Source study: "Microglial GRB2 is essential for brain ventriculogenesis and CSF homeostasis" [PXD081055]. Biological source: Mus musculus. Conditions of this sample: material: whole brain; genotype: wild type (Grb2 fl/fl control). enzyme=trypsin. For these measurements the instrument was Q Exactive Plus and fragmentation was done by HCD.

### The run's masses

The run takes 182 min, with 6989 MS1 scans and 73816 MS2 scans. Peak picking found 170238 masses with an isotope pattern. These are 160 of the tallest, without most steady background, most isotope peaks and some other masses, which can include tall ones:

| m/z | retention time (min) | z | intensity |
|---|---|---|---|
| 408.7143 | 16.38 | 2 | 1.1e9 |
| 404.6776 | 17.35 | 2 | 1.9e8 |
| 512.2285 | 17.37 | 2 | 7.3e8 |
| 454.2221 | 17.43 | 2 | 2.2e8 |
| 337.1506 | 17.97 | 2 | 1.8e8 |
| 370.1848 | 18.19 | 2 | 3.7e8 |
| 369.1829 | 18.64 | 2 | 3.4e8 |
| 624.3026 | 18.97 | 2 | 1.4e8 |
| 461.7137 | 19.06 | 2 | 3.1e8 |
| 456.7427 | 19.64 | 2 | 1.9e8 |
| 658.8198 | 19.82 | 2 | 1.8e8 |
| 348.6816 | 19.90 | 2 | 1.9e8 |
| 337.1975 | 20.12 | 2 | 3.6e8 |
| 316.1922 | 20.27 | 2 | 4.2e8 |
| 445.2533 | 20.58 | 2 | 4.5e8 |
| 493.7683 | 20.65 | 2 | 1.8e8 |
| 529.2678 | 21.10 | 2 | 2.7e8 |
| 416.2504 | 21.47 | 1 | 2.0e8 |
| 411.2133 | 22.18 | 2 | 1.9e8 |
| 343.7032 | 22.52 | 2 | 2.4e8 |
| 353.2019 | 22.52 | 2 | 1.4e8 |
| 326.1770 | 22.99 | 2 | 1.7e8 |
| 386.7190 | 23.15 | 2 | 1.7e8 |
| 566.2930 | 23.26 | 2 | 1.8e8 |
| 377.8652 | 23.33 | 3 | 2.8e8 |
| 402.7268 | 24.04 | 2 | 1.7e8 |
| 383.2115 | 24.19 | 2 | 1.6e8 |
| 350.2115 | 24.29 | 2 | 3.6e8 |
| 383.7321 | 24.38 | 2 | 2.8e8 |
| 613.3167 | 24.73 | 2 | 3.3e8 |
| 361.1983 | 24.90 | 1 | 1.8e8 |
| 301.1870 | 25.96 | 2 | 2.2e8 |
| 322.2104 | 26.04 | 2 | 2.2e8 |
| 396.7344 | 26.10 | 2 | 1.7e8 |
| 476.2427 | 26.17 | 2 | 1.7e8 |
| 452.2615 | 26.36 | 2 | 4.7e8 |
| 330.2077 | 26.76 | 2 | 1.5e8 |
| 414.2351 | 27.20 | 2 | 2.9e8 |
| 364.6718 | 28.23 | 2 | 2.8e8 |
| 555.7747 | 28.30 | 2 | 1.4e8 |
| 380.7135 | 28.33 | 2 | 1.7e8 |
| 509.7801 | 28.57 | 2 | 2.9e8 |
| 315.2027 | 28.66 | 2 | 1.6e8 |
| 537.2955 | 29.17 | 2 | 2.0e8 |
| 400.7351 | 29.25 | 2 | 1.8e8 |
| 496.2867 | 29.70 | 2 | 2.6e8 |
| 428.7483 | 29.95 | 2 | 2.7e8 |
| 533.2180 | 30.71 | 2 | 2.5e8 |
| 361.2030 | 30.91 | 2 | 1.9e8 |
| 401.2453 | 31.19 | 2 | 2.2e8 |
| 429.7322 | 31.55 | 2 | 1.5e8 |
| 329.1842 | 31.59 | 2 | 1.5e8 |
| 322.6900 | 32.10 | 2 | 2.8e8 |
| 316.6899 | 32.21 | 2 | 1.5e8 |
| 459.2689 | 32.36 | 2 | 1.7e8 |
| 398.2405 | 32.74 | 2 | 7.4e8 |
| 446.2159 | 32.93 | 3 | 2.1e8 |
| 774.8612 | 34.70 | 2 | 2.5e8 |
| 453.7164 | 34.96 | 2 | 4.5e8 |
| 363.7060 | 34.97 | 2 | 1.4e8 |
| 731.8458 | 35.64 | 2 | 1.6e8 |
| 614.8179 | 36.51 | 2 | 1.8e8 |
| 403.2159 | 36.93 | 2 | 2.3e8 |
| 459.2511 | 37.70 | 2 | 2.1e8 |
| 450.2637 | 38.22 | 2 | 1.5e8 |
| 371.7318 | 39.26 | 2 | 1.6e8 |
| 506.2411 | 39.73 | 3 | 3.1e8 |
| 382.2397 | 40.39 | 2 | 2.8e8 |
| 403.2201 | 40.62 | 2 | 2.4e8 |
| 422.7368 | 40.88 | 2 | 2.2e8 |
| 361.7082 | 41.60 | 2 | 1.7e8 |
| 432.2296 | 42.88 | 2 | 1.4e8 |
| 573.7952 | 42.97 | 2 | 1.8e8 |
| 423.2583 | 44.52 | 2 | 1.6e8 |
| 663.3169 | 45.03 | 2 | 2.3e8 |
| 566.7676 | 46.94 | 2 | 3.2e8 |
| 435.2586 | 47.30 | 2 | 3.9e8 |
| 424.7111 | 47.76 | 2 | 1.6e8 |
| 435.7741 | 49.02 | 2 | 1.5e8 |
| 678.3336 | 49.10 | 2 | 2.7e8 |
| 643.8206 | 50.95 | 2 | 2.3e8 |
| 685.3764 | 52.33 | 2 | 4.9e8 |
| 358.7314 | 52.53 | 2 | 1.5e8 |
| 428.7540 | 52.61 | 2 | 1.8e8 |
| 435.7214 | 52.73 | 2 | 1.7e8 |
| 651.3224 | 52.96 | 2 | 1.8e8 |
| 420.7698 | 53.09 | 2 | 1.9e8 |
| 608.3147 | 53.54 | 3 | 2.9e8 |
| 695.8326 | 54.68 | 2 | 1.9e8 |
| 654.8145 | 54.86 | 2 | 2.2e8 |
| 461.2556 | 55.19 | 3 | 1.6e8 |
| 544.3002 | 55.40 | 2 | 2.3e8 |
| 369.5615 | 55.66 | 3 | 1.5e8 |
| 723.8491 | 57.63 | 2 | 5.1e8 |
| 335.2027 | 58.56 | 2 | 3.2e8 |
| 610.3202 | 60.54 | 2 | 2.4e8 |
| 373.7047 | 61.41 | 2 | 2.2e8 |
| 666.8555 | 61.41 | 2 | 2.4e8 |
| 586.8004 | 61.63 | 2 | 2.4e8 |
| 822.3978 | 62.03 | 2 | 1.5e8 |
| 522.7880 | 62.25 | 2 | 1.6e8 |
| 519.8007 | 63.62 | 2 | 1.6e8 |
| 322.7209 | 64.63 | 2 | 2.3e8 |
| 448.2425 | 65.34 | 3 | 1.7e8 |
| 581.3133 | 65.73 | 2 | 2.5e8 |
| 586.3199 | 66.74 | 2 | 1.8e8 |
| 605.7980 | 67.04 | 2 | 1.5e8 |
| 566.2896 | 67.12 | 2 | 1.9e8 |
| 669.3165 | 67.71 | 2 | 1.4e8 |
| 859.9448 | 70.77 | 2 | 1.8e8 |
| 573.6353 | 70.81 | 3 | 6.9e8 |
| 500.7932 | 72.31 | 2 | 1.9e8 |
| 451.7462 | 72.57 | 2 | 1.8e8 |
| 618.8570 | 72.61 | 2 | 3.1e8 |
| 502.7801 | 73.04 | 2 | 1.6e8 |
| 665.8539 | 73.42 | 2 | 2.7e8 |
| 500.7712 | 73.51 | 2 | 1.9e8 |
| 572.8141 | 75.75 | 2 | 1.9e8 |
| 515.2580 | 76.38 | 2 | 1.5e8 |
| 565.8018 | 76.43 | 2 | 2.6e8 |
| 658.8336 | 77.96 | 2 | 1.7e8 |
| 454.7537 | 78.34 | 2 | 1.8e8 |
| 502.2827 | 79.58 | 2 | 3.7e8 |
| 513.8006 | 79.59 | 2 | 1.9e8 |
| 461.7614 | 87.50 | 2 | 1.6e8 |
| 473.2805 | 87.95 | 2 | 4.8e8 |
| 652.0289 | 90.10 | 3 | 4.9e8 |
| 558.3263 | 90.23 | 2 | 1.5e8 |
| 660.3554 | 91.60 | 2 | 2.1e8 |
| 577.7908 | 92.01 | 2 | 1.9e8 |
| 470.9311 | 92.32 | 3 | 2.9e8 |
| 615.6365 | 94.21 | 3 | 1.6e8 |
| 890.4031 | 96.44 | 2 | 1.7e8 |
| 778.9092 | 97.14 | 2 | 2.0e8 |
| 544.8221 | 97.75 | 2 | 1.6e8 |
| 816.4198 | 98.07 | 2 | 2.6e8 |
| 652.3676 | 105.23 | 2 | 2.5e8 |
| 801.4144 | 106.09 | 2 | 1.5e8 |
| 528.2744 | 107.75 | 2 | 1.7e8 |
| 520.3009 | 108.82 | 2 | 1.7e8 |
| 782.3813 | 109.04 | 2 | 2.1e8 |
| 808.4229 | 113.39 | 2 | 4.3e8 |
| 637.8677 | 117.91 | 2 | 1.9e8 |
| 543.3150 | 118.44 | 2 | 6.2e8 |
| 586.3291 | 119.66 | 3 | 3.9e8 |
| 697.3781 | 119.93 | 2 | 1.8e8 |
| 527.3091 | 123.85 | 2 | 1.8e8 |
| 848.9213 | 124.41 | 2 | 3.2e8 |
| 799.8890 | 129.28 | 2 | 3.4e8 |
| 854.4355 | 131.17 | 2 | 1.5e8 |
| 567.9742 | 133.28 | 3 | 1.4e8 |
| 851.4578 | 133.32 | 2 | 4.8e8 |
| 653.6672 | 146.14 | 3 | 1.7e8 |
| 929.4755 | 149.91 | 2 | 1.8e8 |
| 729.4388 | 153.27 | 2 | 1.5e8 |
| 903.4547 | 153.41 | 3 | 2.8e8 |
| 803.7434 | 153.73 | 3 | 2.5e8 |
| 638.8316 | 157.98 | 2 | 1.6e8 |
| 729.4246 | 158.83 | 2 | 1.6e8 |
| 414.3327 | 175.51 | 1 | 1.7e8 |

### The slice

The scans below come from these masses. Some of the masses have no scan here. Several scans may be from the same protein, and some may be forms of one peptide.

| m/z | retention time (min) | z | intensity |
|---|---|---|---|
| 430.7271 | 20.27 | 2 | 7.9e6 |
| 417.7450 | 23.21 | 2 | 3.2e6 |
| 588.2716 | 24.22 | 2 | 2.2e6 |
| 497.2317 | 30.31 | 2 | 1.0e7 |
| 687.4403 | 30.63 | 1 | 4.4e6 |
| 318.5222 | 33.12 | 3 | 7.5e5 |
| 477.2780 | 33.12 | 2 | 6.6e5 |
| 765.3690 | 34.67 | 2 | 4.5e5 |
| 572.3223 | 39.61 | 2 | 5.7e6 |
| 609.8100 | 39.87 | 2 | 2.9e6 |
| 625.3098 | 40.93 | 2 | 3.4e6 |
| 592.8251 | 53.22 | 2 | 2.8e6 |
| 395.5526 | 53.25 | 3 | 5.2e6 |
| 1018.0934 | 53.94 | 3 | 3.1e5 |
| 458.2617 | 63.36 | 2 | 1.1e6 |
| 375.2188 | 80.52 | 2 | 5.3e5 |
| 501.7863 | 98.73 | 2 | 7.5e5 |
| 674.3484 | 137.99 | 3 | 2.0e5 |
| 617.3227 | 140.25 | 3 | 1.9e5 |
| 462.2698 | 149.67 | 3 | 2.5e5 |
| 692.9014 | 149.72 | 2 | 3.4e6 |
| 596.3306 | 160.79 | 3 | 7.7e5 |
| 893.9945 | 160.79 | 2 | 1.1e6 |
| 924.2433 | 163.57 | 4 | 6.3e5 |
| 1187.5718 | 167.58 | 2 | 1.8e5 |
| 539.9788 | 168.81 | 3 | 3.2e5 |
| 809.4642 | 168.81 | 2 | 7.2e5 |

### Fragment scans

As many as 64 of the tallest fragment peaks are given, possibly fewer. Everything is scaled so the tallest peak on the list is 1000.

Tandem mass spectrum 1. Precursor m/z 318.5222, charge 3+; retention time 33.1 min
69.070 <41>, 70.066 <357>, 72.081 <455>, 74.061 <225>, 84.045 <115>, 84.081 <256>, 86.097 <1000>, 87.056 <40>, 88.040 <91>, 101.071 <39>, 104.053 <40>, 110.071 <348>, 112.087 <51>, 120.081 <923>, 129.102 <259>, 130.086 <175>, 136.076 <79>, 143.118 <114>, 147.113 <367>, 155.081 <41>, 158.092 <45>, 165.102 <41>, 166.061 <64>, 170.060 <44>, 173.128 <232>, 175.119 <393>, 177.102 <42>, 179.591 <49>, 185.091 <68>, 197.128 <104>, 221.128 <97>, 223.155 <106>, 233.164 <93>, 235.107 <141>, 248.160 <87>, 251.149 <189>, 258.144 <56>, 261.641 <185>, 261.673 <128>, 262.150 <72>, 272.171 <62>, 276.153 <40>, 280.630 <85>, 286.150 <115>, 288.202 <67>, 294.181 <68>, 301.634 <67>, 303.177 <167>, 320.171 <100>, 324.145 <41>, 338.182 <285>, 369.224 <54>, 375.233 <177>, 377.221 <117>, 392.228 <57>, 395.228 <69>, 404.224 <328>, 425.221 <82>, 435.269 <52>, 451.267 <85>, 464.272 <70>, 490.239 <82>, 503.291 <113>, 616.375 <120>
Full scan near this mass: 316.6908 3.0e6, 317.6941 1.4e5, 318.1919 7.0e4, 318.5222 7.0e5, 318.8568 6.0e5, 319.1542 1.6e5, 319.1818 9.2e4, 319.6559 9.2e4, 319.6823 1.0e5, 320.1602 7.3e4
Peak annotations: 175.119 -> y(1) | 303.177 -> y(2) | 404.224 -> y(3) | 503.291 -> y(4) | 616.375 -> y(5) | 377.221 -> y(6)++ | 338.182 -> b(3) | 451.267 -> b(4) | 158.092 -> y(1)-NH3 | 286.150 -> y(2)-NH3 | 320.171 -> b(3)-H2O | 173.128 -> a(2) | 223.155 -> int(IH-CO) | 251.149 -> int(IH) | 72.081 -> immonium V | 74.061 -> immonium T | 84.045 -> immonium Q-NH3 | 86.097 -> immonium L/I | 101.071 -> immonium Q | 110.071 -> immonium H | 112.087 -> immonium R-NH3
Candidate sequences:
- SIHLVTQR: 99%

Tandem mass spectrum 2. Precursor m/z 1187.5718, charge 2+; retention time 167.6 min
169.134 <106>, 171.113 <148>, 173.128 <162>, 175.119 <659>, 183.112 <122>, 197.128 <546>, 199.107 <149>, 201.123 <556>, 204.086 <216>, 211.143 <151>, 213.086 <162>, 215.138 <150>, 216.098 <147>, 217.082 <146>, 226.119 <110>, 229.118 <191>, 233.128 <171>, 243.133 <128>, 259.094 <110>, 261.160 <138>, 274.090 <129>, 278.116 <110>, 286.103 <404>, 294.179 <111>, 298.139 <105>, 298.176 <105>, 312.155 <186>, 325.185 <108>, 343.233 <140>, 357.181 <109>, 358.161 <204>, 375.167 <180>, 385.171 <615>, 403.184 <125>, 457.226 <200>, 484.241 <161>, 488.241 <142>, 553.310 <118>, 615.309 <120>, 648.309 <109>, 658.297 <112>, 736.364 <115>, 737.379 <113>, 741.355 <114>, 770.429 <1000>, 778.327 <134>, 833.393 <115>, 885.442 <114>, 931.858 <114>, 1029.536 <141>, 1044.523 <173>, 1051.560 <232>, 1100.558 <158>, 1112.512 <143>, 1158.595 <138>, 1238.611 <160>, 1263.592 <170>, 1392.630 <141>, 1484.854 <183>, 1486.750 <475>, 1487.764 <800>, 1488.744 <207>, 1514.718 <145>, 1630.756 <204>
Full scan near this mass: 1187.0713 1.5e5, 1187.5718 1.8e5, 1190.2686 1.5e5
Peak annotations: no assignments
Candidate sequences: no confident match

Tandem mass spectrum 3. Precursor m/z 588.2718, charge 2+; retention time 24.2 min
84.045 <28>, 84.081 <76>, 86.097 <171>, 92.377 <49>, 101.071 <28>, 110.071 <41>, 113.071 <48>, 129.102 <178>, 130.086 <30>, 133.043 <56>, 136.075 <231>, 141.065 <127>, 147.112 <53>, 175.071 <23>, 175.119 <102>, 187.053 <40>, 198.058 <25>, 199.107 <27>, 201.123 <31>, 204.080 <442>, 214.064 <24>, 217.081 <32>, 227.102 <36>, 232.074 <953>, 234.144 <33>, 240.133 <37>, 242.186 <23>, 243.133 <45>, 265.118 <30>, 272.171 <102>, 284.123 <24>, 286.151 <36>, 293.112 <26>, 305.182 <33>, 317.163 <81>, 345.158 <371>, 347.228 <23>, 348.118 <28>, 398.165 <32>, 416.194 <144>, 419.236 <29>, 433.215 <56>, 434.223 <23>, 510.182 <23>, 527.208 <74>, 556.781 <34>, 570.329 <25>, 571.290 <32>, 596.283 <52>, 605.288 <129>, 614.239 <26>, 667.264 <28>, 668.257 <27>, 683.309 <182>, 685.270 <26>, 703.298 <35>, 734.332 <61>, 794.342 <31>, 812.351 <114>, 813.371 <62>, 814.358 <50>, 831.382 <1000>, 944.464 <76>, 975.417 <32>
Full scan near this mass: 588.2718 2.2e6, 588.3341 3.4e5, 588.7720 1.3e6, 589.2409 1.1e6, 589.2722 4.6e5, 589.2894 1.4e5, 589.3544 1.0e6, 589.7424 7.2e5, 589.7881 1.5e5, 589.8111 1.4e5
Peak annotations: 147.112 -> y(1) | 305.182 -> y(3) | 434.223 -> y(4) | 605.288 -> y(6) | 734.332 -> y(7) | 831.382 -> y(8) | 416.194 -> y(8)++ | 944.464 -> y(9) | 232.074 -> b(2) | 345.158 -> b(3) | 129.102 -> y(1)-H2O | 130.086 -> y(1)-NH3 | 201.123 -> y(2)-NH3 | 813.371 -> y(8)-H2O | 814.358 -> y(8)-NH3 | 214.064 -> b(2)-H2O | 133.043 -> a(1) | 204.080 -> a(2) | 317.163 -> a(3) | 199.107 -> int(PE-CO) | 217.081 -> int(ES) | 227.102 -> int(PE) | 284.123 -> int(PEG) | 398.165 -> int(PEGN) | 527.208 -> int(PEGNE) | 614.239 -> int(PEGNES) | 84.045 -> immonium E-H2O | 84.081 -> immonium K-NH3 | 86.097 -> immonium L/I
Candidate sequences:
- C(+57.02)AIPEGNESAK: 99%
Probable co-eluting peptide: DSYESYGNSR (2+), giving 175.119 -> y(1) | 433.215 -> y(4) | 683.309 -> y(6) | 812.351 -> y(7) | 975.417 -> y(8)

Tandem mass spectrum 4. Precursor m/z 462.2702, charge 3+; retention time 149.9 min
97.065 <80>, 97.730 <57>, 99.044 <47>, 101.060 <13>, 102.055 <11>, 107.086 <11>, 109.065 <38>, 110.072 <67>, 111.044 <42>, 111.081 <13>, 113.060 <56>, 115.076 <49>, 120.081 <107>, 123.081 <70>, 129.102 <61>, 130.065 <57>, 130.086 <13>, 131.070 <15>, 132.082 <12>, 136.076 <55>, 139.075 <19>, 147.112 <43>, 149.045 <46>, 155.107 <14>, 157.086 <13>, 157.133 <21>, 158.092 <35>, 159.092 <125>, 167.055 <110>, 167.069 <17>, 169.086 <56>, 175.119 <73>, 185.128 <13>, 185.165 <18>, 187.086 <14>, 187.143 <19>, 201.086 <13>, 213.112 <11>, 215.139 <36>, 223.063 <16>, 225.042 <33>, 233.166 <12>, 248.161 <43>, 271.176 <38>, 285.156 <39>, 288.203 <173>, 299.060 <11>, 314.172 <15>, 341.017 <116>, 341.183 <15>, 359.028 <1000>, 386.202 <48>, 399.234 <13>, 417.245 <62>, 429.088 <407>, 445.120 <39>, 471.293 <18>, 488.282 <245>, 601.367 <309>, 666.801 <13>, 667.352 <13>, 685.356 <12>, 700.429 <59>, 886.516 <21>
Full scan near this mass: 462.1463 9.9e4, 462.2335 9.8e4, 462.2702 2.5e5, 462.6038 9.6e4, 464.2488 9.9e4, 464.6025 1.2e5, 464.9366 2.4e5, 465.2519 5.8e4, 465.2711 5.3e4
Peak annotations: 175.119 -> y(1) | 288.203 -> y(2) | 417.245 -> y(3) | 488.282 -> y(4) | 601.367 -> y(5) | 700.429 -> y(6) | 886.516 -> y(7) | 215.139 -> b(2) | 386.202 -> b(4) | 685.356 -> b(6) | 158.092 -> y(1)-NH3 | 271.176 -> y(2)-NH3 | 399.234 -> y(3)-H2O | 667.352 -> b(6)-H2O | 187.143 -> a(2) | 285.156 -> int(NGI) | 314.172 -> int(LAE) | 102.055 -> immonium E | 159.092 -> immonium W
Candidate sequences:
- LTNGIWVLAELR: 99%

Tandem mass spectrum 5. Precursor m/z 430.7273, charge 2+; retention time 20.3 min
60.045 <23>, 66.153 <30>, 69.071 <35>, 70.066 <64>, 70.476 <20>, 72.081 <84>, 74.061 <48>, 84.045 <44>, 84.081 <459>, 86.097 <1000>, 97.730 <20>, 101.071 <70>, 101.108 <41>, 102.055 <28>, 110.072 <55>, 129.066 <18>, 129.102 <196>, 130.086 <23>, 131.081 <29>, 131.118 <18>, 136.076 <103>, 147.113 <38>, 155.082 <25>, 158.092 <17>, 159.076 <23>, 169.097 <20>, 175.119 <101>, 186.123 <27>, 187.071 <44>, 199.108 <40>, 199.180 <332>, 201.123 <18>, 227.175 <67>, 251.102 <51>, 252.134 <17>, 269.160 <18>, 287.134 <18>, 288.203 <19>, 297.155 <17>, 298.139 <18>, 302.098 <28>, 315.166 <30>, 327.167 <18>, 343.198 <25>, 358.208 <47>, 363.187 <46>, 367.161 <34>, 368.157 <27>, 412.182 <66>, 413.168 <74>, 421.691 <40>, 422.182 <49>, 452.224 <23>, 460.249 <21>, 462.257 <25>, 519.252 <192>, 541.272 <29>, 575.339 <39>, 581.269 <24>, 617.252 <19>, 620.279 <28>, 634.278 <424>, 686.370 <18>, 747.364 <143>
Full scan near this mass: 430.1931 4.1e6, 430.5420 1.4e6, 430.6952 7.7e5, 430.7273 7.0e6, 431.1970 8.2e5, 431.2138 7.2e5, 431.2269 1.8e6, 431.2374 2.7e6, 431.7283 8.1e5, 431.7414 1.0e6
Peak annotations: 175.119 -> y(1) | 519.252 -> y(4) | 634.278 -> y(5) | 747.364 -> y(6) | 227.175 -> b(2) | 158.092 -> y(1)-NH3 | 287.134 -> y(2)-NH3 | 617.252 -> y(5)-NH3 | 199.180 -> a(2) | 60.045 -> immonium S | 84.045 -> immonium E-H2O | 86.097 -> immonium L/I | 101.071 -> immonium Q | 102.055 -> immonium E
Candidate sequences:
- ILDSQER: 98%

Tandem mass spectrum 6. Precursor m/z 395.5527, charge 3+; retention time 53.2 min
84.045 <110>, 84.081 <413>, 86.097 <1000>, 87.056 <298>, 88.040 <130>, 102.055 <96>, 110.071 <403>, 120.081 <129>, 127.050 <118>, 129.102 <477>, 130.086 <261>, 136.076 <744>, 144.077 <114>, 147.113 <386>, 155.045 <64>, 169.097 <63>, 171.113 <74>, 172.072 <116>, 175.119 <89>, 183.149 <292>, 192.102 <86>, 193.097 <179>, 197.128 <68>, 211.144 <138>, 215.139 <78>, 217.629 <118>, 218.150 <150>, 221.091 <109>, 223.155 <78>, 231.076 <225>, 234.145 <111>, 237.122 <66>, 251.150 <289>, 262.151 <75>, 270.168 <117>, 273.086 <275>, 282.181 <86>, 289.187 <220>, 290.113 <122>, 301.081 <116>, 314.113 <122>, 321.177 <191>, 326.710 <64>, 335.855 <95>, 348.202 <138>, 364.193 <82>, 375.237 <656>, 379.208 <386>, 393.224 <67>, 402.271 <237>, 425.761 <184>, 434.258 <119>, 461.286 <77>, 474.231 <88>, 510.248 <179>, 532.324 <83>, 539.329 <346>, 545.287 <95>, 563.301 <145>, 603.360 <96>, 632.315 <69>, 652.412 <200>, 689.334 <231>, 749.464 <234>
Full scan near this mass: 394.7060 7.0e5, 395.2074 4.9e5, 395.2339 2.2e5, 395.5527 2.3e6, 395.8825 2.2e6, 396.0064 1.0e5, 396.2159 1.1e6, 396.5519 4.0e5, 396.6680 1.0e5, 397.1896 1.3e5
Peak annotations: 147.113 -> y(1) | 218.150 -> y(2) | 289.187 -> y(3) | 402.271 -> y(4) | 539.329 -> y(5) | 270.168 -> y(5)++ | 652.412 -> y(6) | 326.710 -> y(6)++ | 749.464 -> y(7) | 375.237 -> y(7)++ | 425.761 -> y(8)++ | 172.072 -> b(2) | 129.102 -> y(1)-H2O | 130.086 -> y(1)-NH3 | 155.045 -> b(2)-NH3 | 87.056 -> a(1) | 144.077 -> a(2) | 183.149 -> int(PL-CO) | 193.097 -> int(GY-CO) | 211.144 -> int(PL) | 221.091 -> int(GY) | 348.202 -> int(PLH) | 393.224 -> int(HIAA) | 461.286 -> int(PLHI) | 532.324 -> int(PLHIA) | 603.360 -> int(PLHIAA) | 84.081 -> immonium K-NH3 | 86.097 -> immonium L/I | 110.071 -> immonium H | 136.076 -> immonium Y
Candidate sequences:
- NGYTPLHIAAK: 99%
Probable co-eluting peptide: LHQMIELSSK (3+), giving 234.145 -> y(2) | 251.150 -> b(2) | 321.177 -> y(3) | 379.208 -> b(3) | 434.258 -> y(4) | 510.248 -> b(4) | 563.301 -> y(5)

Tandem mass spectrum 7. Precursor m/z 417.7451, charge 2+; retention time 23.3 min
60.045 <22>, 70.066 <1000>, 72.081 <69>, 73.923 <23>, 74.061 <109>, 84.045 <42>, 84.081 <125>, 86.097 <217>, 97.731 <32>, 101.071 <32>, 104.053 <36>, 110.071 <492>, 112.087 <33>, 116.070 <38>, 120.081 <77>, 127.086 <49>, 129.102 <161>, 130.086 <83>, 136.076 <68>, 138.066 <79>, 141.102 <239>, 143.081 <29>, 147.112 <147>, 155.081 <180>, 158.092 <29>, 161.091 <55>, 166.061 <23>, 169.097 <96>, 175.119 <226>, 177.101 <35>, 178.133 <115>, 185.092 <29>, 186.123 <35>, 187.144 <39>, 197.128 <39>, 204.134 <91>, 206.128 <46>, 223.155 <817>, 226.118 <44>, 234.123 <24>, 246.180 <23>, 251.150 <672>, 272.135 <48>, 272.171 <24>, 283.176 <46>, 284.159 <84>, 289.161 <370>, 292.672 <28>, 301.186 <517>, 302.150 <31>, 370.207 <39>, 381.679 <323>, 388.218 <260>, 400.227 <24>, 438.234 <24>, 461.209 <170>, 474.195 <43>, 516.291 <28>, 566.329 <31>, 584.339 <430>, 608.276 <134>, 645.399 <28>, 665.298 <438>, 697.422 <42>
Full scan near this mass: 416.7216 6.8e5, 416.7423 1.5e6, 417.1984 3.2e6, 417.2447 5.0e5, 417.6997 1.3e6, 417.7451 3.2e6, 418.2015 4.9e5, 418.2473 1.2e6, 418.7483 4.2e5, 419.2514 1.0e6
Peak annotations: 147.112 -> y(1) | 204.134 -> y(2) | 301.186 -> y(3) | 388.218 -> y(4) | 584.339 -> y(6) | 292.672 -> y(6)++ | 697.422 -> y(7) | 251.150 -> b(2) | 129.102 -> y(1)-H2O | 130.086 -> y(1)-NH3 | 186.123 -> y(2)-H2O | 283.176 -> y(3)-H2O | 284.159 -> y(3)-NH3 | 370.207 -> y(4)-H2O | 566.329 -> y(6)-H2O | 516.291 -> b(5)-H2O | 223.155 -> a(2) | 127.086 -> int(PG-CO) | 155.081 -> int(PG) | 185.092 -> int(SP) | 197.128 -> int(PV) | 438.234 -> int(PVSPG) | 60.045 -> immonium S | 70.066 -> immonium P | 72.081 -> immonium V | 84.081 -> immonium K-NH3 | 86.097 -> immonium L/I | 110.071 -> immonium H
Candidate sequences:
- HLPVSPGK: 99%
Probable co-eluting peptide: APGFGDNR (2+), giving 169.097 -> b(2) | 175.119 -> y(1) | 226.118 -> b(3) | 289.161 -> y(2) | 461.209 -> y(4) | 608.276 -> y(5) | 665.298 -> y(6)

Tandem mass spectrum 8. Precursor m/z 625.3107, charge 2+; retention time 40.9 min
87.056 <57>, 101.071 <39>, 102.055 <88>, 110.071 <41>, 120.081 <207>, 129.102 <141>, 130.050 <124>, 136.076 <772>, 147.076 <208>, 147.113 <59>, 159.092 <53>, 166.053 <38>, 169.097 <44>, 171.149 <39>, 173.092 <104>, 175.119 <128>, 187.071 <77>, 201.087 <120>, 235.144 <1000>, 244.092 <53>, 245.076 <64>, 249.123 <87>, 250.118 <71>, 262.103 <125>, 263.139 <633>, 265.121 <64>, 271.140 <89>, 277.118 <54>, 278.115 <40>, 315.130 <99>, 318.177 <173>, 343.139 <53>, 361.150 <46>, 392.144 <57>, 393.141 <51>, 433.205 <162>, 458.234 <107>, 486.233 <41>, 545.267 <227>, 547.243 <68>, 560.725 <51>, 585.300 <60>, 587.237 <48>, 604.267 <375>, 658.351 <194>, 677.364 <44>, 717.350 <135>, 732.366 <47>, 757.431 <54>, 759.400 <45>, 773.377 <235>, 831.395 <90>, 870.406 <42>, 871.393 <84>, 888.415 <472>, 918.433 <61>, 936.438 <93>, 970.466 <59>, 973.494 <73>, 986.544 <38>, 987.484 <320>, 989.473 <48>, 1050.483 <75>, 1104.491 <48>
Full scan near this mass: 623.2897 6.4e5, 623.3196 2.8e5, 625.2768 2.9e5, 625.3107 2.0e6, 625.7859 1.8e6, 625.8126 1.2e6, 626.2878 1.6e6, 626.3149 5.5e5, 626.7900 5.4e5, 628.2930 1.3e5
Peak annotations: 147.113 -> y(1) | 759.400 -> y(7) | 973.494 -> y(9) | 277.118 -> b(2) | 392.144 -> b(3) | 129.102 -> y(1)-H2O | 249.123 -> a(2) | 87.056 -> immonium N | 101.071 -> immonium Q | 102.055 -> immonium E | 120.081 -> immonium F
Candidate sequences:
- FEDVVNQSSPK: 30%
Probable co-eluting peptide: KQNDVFGEADQ (2+), giving 147.076 -> y(1) | 262.103 -> y(2) | 486.233 -> b(4) | 585.300 -> b(5) | 732.366 -> b(6) | 918.433 -> b(8) | 989.473 -> b(9) | 1104.491 -> b(10)

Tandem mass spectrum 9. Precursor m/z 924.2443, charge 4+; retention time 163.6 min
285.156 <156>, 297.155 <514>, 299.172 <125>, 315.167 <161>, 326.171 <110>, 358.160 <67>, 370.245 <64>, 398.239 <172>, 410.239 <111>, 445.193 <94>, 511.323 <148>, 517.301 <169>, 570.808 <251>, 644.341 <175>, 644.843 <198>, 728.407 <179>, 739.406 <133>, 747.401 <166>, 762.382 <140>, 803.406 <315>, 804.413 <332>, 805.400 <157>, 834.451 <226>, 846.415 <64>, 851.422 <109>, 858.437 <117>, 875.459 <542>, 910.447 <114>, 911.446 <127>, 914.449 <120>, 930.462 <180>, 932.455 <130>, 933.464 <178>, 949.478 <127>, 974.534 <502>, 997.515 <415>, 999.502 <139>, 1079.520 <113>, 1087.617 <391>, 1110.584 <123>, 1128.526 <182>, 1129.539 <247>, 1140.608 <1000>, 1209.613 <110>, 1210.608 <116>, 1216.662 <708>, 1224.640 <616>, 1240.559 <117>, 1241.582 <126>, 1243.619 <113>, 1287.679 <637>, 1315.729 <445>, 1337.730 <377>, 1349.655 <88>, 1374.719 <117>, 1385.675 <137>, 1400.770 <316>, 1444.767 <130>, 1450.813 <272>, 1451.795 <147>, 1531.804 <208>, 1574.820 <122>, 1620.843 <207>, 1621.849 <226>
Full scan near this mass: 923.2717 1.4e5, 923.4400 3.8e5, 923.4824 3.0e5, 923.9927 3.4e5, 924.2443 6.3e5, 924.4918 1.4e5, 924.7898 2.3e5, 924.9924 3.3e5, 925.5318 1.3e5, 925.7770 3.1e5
Peak annotations: 728.407 -> y(6) | 930.462 -> y(8) | 1140.608 -> y(10) | 570.808 -> y(10)++ | 1287.679 -> y(11) | 644.341 -> y(11)++ | 1400.770 -> y(12) | 1620.843 -> y(14) | 315.167 -> b(3) | 297.155 -> b(3)-H2O | 410.239 -> b(4)-H2O | 851.422 -> b(8)-NH3 | 326.171 -> int(PVE) | 358.160 -> int(IED) | 445.193 -> int(SIED) | 644.843 -> y(11)++ 13C | 1621.849 -> y(14) 13C
Candidate sequences:
- NLSIEDPVEAIHLGSLIAAQGYIFPISDHVLTMK as its M+2 isotope: 60%

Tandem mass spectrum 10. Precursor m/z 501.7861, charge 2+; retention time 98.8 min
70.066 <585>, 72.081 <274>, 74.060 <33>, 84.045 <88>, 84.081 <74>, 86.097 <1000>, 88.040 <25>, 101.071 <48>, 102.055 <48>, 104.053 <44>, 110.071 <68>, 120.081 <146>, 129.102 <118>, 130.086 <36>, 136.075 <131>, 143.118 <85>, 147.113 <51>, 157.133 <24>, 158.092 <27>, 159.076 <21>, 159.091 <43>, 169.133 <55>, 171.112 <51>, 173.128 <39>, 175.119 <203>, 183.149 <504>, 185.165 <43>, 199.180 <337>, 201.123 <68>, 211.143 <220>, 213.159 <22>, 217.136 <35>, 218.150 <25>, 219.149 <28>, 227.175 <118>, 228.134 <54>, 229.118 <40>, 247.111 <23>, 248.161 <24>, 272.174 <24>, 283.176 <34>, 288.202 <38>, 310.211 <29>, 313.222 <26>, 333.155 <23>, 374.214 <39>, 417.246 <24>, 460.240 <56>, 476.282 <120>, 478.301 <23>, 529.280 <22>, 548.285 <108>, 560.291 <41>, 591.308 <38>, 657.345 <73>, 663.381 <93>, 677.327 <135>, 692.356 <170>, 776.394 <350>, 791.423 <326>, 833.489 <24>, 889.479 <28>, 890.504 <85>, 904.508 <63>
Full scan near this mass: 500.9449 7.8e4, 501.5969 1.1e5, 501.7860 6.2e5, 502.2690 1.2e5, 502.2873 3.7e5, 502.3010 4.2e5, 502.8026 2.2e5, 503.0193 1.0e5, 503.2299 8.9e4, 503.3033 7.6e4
Peak annotations: 175.119 -> y(1) | 417.246 -> y(3) | 548.285 -> y(4) | 677.327 -> y(5) | 776.394 -> y(6) | 889.479 -> y(7) | 227.175 -> b(2) | 158.092 -> y(1)-NH3 | 199.180 -> a(2) | 72.081 -> immonium V | 84.045 -> immonium E-H2O | 86.097 -> immonium L/I | 102.055 -> immonium E | 104.053 -> immonium M
Candidate sequences:
- LIVEMLER: 99%

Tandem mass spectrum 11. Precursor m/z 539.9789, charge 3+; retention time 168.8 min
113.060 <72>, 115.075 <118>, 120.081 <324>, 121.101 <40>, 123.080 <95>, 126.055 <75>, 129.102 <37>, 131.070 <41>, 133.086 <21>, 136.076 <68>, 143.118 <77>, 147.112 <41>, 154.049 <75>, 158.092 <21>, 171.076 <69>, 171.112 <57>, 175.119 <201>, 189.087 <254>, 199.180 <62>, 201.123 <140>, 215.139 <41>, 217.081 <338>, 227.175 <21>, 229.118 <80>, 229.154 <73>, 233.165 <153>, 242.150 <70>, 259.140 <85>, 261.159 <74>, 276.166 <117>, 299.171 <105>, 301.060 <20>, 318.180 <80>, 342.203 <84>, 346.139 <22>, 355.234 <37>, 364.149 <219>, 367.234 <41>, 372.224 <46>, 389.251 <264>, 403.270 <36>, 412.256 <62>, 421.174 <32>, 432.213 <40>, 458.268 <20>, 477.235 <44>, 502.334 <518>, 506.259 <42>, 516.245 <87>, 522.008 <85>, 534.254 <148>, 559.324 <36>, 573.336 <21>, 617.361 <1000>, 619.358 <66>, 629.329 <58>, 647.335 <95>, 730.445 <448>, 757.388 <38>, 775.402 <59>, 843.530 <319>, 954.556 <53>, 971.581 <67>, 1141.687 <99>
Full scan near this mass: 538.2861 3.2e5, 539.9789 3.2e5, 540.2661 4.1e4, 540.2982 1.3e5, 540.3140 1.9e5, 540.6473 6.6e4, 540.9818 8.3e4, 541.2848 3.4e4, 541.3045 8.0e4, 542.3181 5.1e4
Peak annotations: 175.119 -> y(1) | 276.166 -> y(2) | 389.251 -> y(3) | 502.334 -> y(4) | 617.361 -> y(5) | 730.445 -> y(6) | 843.530 -> y(7) | 971.581 -> y(8) | 1141.687 -> y(10) | 217.081 -> b(2) | 364.149 -> b(3) | 477.235 -> b(4) | 534.254 -> b(5) | 647.335 -> b(6) | 775.402 -> b(7) | 158.092 -> y(1)-NH3 | 259.140 -> y(2)-NH3 | 372.224 -> y(3)-NH3 | 954.556 -> y(8)-NH3 | 346.139 -> b(3)-H2O | 516.245 -> b(5)-H2O | 629.329 -> b(6)-H2O | 757.388 -> b(7)-H2O | 189.087 -> a(2) | 506.259 -> a(5) | 143.118 -> int(IG-CO) | 171.112 -> int(IG) | 199.180 -> int(LL-CO) | 201.123 -> int(LD-CO) | 215.139 -> int(LT) | 227.175 -> int(LL) | 229.118 -> int(LD) | 233.165 -> int(FI-CO) | 242.150 -> int(LQ) | 261.159 -> int(FI) | 299.171 -> int(GLQ) | 318.180 -> int(FIG) | 342.203 -> int(LLD) | 355.234 -> int(LQL) | 412.256 -> int(IGLQ) | 120.081 -> immonium F
Candidate sequences:
- SEFIGLQLLDILTR: 99%

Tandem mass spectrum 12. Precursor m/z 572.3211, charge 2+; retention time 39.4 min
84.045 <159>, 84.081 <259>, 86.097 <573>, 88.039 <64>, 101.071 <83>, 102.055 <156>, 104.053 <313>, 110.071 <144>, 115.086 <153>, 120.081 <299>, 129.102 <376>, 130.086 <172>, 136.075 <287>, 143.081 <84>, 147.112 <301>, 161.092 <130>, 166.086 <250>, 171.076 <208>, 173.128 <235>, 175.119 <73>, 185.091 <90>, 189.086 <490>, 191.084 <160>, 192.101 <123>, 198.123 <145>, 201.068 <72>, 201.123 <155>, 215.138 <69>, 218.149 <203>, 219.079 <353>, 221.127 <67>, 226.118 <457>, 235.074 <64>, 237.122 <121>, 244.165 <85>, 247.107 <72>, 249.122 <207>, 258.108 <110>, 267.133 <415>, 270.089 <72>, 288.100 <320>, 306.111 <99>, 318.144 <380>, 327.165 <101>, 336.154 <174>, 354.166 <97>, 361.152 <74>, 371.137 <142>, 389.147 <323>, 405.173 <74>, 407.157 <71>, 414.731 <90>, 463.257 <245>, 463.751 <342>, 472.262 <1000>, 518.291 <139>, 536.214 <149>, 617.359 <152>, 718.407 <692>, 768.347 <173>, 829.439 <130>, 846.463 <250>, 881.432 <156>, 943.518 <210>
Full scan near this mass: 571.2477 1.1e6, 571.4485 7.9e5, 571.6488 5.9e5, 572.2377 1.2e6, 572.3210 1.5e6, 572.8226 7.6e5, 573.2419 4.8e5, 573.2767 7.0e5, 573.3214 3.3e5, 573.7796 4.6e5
Peak annotations: 147.112 -> y(1) | 218.149 -> y(2) | 518.291 -> y(5) | 617.359 -> y(6) | 718.407 -> y(7) | 846.463 -> y(8) | 943.518 -> y(9) | 472.262 -> y(9)++ | 201.123 -> b(2) | 129.102 -> y(1)-H2O | 130.086 -> y(1)-NH3 | 829.439 -> y(8)-NH3 | 414.731 -> y(8)-H2O++ | 463.257 -> y(9)-H2O++ | 463.751 -> y(9)-NH3++ | 173.128 -> a(2) | 327.165 -> int(PQT) | 84.045 -> immonium Q-NH3 | 84.081 -> immonium K-NH3 | 86.097 -> immonium L/I | 101.071 -> immonium Q
Candidate sequences:
- LSPQTVNSVAK: 99%

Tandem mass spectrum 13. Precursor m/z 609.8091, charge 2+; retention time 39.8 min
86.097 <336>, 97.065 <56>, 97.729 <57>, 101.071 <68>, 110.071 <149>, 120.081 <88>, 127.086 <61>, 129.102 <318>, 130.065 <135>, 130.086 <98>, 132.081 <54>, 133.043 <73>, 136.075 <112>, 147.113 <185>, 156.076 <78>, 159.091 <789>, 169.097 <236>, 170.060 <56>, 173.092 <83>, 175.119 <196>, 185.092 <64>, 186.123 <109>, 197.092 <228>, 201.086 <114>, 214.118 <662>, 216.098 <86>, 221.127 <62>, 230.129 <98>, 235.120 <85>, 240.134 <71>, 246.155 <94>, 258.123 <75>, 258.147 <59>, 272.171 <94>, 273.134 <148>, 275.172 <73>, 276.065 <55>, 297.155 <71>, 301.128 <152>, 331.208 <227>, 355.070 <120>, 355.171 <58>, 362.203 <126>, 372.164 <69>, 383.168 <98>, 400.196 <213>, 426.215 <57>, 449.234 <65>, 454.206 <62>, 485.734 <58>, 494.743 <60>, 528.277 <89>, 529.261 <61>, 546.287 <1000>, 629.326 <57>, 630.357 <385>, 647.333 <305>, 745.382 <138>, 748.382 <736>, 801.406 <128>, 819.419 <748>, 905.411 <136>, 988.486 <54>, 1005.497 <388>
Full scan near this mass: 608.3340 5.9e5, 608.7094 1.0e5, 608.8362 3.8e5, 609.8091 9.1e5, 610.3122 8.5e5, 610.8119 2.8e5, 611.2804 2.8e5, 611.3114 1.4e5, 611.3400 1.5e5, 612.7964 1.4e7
Peak annotations: 147.113 -> y(1) | 275.172 -> y(2) | 362.203 -> y(3) | 449.234 -> y(4) | 546.287 -> y(5) | 647.333 -> y(6) | 748.382 -> y(7) | 819.419 -> y(8) | 1005.497 -> y(9) | 214.118 -> b(2) | 400.196 -> b(3) | 129.102 -> y(1)-H2O | 130.086 -> y(1)-NH3 | 258.147 -> y(2)-NH3 | 528.277 -> y(5)-H2O | 529.261 -> y(5)-NH3 | 629.326 -> y(6)-H2O | 801.406 -> y(8)-H2O | 494.743 -> y(9)-NH3++ | 197.092 -> b(2)-NH3 | 383.168 -> b(3)-NH3 | 454.206 -> b(4)-NH3 | 186.123 -> a(2) | 173.092 -> int(AT) | 185.092 -> int(PS) | 216.098 -> int(SQ) | 230.129 -> int(WA-CO) | 258.123 -> int(WA) | 273.134 -> int(NW-CO) | 301.128 -> int(NW) | 372.164 -> int(NWA) | 101.071 -> immonium Q | 159.091 -> immonium W
Candidate sequences:
- VNWATTPSSQK: 99%

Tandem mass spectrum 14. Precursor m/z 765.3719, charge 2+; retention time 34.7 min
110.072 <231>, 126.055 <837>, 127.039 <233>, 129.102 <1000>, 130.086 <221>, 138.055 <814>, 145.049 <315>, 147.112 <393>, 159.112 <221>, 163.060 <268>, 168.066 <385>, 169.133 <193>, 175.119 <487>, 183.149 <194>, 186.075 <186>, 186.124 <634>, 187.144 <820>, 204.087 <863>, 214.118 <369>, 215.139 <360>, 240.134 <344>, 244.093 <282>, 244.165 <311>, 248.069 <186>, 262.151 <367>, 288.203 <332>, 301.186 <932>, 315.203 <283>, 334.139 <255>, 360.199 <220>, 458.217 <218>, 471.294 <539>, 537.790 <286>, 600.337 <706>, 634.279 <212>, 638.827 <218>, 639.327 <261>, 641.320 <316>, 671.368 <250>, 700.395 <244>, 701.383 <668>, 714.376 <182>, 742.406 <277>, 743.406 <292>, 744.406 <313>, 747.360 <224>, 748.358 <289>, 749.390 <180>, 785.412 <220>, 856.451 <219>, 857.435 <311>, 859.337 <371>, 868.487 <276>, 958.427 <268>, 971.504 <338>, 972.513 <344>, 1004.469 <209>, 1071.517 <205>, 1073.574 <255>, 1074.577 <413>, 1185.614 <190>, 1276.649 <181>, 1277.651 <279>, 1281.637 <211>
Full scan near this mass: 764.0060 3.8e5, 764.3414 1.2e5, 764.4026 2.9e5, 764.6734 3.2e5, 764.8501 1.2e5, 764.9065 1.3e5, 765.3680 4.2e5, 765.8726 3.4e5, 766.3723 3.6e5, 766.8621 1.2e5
Peak annotations: 147.112 -> y(1) | 471.294 -> y(4) | 600.337 -> y(5) | 714.376 -> y(6) | 785.412 -> y(7) | 856.451 -> y(8) | 214.118 -> b(2) | 129.102 -> y(1)-H2O | 130.086 -> y(1)-NH3 | 186.124 -> a(2)
Candidate sequences:
- NVSMQNAANEPVQK: 99%

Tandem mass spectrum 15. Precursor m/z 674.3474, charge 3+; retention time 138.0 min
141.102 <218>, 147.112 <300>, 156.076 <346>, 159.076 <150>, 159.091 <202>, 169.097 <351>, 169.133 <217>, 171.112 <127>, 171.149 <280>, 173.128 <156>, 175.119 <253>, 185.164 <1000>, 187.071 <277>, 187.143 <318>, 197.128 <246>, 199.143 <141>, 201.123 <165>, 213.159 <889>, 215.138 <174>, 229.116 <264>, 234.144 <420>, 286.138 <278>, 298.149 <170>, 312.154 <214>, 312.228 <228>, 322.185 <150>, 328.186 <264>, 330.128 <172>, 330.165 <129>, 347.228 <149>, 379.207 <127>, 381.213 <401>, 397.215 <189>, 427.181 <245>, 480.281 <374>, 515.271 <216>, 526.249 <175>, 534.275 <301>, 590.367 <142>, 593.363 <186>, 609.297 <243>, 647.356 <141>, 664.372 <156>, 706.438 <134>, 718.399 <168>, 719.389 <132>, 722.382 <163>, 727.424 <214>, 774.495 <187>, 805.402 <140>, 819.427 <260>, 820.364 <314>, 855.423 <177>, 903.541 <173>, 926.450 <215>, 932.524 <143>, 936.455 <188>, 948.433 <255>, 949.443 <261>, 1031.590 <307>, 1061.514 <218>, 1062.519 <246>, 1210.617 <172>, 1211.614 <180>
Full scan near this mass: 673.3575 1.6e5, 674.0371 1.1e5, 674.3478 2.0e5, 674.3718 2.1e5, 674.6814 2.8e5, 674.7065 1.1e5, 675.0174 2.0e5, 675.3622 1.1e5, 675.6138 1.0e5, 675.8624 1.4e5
Peak annotations: 156.076 -> y(1) | 298.149 -> y(3) | 397.215 -> y(4) | 534.275 -> y(5) | 647.356 -> y(6) | 718.399 -> y(7) | 932.524 -> y(9) | 1210.617 -> y(11) | 169.097 -> b(2) | 926.450 -> b(9) | 379.207 -> y(4)-H2O | 141.102 -> a(2) | 1211.614 -> y(11) 13C
Candidate sequences:
- APVDDVTLDYLTALHVAAH: 99%

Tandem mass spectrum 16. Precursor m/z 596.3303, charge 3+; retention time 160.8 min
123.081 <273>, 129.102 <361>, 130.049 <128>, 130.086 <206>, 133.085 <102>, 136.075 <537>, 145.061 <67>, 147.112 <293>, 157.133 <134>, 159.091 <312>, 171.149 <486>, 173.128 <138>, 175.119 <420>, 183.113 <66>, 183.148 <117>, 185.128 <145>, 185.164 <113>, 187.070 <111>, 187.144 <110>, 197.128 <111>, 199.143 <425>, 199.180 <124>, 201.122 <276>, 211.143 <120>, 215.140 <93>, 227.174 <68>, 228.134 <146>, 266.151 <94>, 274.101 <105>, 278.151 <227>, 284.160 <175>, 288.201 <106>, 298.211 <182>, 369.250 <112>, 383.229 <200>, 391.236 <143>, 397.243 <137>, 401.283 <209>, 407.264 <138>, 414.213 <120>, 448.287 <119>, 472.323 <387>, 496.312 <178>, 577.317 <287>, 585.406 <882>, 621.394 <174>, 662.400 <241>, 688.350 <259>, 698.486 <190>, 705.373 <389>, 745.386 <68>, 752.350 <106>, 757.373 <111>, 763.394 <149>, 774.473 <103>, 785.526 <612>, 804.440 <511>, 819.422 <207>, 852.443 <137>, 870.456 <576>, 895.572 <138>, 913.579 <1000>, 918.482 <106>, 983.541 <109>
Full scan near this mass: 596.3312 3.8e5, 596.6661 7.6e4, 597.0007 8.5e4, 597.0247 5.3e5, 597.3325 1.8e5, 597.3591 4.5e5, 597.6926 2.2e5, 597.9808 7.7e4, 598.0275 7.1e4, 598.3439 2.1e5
Peak annotations: 147.112 -> y(1) | 278.151 -> y(2) | 391.236 -> y(3) | 577.317 -> y(4) | 705.373 -> y(5) | 804.440 -> y(6) | 211.143 -> b(2) | 397.243 -> b(4) | 496.312 -> b(5) | 870.456 -> b(9) | 983.541 -> b(10) | 129.102 -> y(1)-H2O | 130.086 -> y(1)-NH3 | 688.350 -> y(5)-NH3 | 852.443 -> b(9)-H2O | 183.148 -> a(2) | 369.250 -> a(4) | 266.151 -> int(PSV-H2O) | 274.101 -> int(GTD) | 284.160 -> int(PSV) | 383.229 -> int(PSVV) | 414.213 -> int(VQW) | 159.091 -> immonium W
Candidate sequences:
- IPSVVTGTDIVQWLMK: 99%
Probable co-eluting peptide: VVVYSNTIQSIIAIIR (3+), giving 175.119 -> y(1) | 199.143 -> b(2) | 288.201 -> y(2) | 298.211 -> b(3) | 401.283 -> y(3) | 472.323 -> y(4) | 585.406 -> y(5) | 698.486 -> y(6) | 763.394 -> b(7) | 785.526 -> y(7) | 913.579 -> y(8)

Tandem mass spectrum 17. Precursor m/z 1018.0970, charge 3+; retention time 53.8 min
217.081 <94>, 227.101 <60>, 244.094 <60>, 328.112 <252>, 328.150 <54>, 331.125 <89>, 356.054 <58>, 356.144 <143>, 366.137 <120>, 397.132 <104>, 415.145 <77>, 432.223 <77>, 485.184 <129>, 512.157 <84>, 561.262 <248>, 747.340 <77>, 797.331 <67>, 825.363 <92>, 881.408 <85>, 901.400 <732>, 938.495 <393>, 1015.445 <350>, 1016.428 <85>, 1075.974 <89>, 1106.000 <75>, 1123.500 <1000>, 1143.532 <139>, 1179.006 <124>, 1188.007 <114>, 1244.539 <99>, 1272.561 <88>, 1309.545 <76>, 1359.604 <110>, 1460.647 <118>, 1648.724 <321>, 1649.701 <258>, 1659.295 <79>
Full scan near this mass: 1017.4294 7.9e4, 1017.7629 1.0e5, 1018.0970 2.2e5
Peak annotations: 432.223 -> y(3) | 561.262 -> y(4) | 901.400 -> y(7) | 1015.445 -> y(8) | 1143.532 -> y(9) | 1272.561 -> y(10) | 1359.604 -> y(11) | 1460.647 -> y(12) | 1648.724 -> y(14) | 881.408 -> y(15)++ | 1123.500 -> y(19)++ | 1309.545 -> y(22)++ | 217.081 -> b(2) | 1188.007 -> b(21)++ | 328.112 -> b(3)-H2O | 415.145 -> b(4)-H2O | 1179.006 -> b(21)-H2O++ | 227.101 -> int(EP) | 244.094 -> int(DQ) | 331.125 -> int(SDQ) | 356.144 -> int(EPE) | 485.184 -> int(EPEE)
Candidate sequences:
- ESESDQEPEEEIGMTSEKNPQDEQER as its M+2 isotope: 99%

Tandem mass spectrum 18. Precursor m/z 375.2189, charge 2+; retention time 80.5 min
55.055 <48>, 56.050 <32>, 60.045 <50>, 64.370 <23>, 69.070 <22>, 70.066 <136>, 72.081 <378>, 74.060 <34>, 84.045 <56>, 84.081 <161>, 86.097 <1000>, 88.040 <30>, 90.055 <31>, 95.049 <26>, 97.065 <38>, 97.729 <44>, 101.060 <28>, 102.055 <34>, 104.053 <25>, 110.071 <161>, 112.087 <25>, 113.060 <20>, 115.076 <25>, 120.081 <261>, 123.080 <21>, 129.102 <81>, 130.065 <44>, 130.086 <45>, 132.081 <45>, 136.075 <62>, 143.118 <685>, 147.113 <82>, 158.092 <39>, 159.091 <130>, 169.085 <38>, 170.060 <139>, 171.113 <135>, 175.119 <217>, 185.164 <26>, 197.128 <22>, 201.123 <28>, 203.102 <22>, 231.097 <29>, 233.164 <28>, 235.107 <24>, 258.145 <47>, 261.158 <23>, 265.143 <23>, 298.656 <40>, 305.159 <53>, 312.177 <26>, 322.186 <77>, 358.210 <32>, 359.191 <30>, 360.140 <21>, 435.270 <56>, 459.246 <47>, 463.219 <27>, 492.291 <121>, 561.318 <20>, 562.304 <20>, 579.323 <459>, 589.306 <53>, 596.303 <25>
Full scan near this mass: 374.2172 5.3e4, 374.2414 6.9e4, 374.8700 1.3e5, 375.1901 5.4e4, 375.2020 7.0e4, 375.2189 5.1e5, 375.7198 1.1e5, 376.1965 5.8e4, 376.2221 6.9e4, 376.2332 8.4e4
Peak annotations: 175.119 -> y(1) | 322.186 -> y(2) | 435.270 -> y(3) | 492.291 -> y(4) | 579.323 -> y(5) | 171.113 -> b(2) | 258.145 -> b(3) | 158.092 -> y(1)-NH3 | 305.159 -> y(2)-NH3 | 561.318 -> y(5)-H2O | 143.118 -> a(2) | 201.123 -> int(LS) | 233.164 -> int(LF-CO) | 261.158 -> int(LF) | 60.045 -> immonium S | 86.097 -> immonium L/I | 112.087 -> immonium R-NH3 | 120.081 -> immonium F
Candidate sequences:
- GLSGLFR: 98%

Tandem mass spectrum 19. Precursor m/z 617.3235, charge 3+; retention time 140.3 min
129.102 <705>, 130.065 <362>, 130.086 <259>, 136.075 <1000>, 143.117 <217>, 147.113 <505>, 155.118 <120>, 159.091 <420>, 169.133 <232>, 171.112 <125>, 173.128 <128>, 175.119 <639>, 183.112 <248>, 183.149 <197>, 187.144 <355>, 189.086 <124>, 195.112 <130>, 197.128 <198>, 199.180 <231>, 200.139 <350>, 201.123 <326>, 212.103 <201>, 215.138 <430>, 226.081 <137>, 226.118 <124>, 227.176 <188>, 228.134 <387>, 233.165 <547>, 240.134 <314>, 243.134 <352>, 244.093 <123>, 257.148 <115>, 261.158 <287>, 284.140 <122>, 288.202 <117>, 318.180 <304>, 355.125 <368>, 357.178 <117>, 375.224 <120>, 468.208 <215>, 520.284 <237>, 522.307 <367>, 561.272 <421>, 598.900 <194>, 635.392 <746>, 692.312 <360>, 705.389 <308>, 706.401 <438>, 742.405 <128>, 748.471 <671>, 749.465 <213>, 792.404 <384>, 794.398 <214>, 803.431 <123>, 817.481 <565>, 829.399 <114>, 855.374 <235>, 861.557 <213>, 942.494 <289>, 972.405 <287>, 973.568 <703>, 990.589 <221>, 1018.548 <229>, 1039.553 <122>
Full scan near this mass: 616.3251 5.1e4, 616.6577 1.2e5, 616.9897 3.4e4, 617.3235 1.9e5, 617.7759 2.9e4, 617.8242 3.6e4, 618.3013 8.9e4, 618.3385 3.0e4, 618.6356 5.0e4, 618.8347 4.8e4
Peak annotations: no assignments
Candidate sequences: unknown

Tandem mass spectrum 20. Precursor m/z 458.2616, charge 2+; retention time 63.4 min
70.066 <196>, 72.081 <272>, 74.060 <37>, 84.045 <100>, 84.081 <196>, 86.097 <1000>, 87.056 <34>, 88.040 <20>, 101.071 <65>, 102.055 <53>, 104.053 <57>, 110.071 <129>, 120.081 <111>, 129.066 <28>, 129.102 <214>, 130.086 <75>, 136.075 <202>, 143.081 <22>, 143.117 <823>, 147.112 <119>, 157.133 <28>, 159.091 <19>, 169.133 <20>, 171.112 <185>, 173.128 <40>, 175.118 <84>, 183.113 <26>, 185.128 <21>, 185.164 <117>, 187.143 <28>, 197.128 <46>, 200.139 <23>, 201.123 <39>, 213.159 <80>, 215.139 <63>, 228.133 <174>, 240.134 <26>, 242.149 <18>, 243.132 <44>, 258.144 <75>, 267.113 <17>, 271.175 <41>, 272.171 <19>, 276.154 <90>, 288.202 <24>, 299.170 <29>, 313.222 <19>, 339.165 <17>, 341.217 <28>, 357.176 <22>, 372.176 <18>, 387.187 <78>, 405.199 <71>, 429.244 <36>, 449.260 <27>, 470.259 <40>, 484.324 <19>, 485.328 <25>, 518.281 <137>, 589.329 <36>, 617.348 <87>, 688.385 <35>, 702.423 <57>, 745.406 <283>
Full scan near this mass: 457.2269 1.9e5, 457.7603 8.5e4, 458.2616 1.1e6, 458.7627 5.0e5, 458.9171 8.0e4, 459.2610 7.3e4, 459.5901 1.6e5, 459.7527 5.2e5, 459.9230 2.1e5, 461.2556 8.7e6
Peak annotations: 147.112 -> y(1) | 276.154 -> y(2) | 405.199 -> y(3) | 518.281 -> y(4) | 617.348 -> y(5) | 688.385 -> y(6) | 745.406 -> y(7) | 171.112 -> b(2) | 228.133 -> b(3) | 299.170 -> b(4) | 129.102 -> y(1)-H2O | 130.086 -> y(1)-NH3 | 258.144 -> y(2)-H2O | 387.187 -> y(3)-H2O | 143.117 -> a(2) | 200.139 -> a(3) | 271.175 -> a(4) | 101.071 -> int(GA-CO) | 129.066 -> int(GA) | 185.164 -> int(VL-CO) | 213.159 -> int(VL) | 215.139 -> int(LE-CO) | 242.149 -> int(LGA) | 243.132 -> int(LE) | 341.217 -> int(LGAV) | 372.176 -> int(LEE) | 72.081 -> immonium V | 84.045 -> immonium E-H2O | 84.081 -> immonium K-NH3 | 86.097 -> immonium L/I | 102.055 -> immonium E
Candidate sequences:
- GLGAVLEEK: 99%

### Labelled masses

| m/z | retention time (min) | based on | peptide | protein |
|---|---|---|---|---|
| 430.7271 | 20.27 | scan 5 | ILDSQER | Rgs6 (or a close relative) |
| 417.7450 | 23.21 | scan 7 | HLPVSPGK | Ank2 |
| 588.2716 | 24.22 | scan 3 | C(+57.02)AIPEGNESAK | Ank2 |
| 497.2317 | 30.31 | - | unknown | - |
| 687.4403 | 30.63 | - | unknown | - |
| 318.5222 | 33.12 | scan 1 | SIHLVTQR | Ralgapb |
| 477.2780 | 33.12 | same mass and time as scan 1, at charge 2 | SIHLVTQR | Ralgapb |
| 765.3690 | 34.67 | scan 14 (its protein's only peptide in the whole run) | NVSMQNAANEPVQK | Vps13d (rests on one peptide) |
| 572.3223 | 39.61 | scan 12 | LSPQTVNSVAK | Sri |
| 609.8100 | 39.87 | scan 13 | VNWATTPSSQK | Tial1 (or a close relative) |
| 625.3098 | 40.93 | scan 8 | FEDVVNQSSPK (only a guess) | Tial1, if the peptide is right |
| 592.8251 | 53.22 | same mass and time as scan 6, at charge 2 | NGYTPLHIAAK | Ank2 (or a close relative) |
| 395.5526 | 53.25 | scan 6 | NGYTPLHIAAK | Ank2 (or a close relative) |
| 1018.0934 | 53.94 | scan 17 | ESESDQEPEEEIGMTSEKNPQDEQER as its M+2 isotope | a variant or close relative of Ank2 |
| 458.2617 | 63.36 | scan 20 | GLGAVLEEK | Trim46 |
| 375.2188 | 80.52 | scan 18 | GLSGLFR | Trim46 |
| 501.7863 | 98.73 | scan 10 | LIVEMLER | Macf1 |
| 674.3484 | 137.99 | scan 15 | APVDDVTLDYLTALHVAAH | Ank2 |
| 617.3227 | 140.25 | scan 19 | unknown | - |
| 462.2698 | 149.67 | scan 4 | LTNGIWVLAELR | Ap1b1 |
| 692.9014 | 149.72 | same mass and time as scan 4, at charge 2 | LTNGIWVLAELR | Ap1b1 |
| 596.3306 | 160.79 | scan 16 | IPSVVTGTDIVQWLMK | Rgs6 |
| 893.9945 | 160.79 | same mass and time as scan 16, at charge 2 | IPSVVTGTDIVQWLMK | Rgs6 |
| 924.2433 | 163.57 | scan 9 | NLSIEDPVEAIHLGSLIAAQGYIFPISDHVLTMK as its M+2 isotope (uncertain) | Rgs6, if the peptide is right |
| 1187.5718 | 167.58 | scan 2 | unknown | - |
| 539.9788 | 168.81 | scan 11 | SEFIGLQLLDILTR | Inf2 |
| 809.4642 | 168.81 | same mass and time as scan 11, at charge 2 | SEFIGLQLLDILTR | Inf2 |

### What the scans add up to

- Scans 3, 6, 7, 15 and 17: 5 peptides of Ankyrin-2 (Ank2, Q8C8R3) or of its close relatives.
- Scans 5 and 16: 2 peptides of Regulator of G-protein signaling 6 (Rgs6, Q9Z2H2). These scans cover residues 56-71 and 191-197 of its 472 residues. 1 of the peptides could also come from a close relative. Scan 9 may belong here too.
- Scans 18 and 20: 2 peptides of Tripartite motif-containing protein 46 (Trim46, Q7TNM2). These scans cover residues 143-149 and 319-327 of its 759 residues.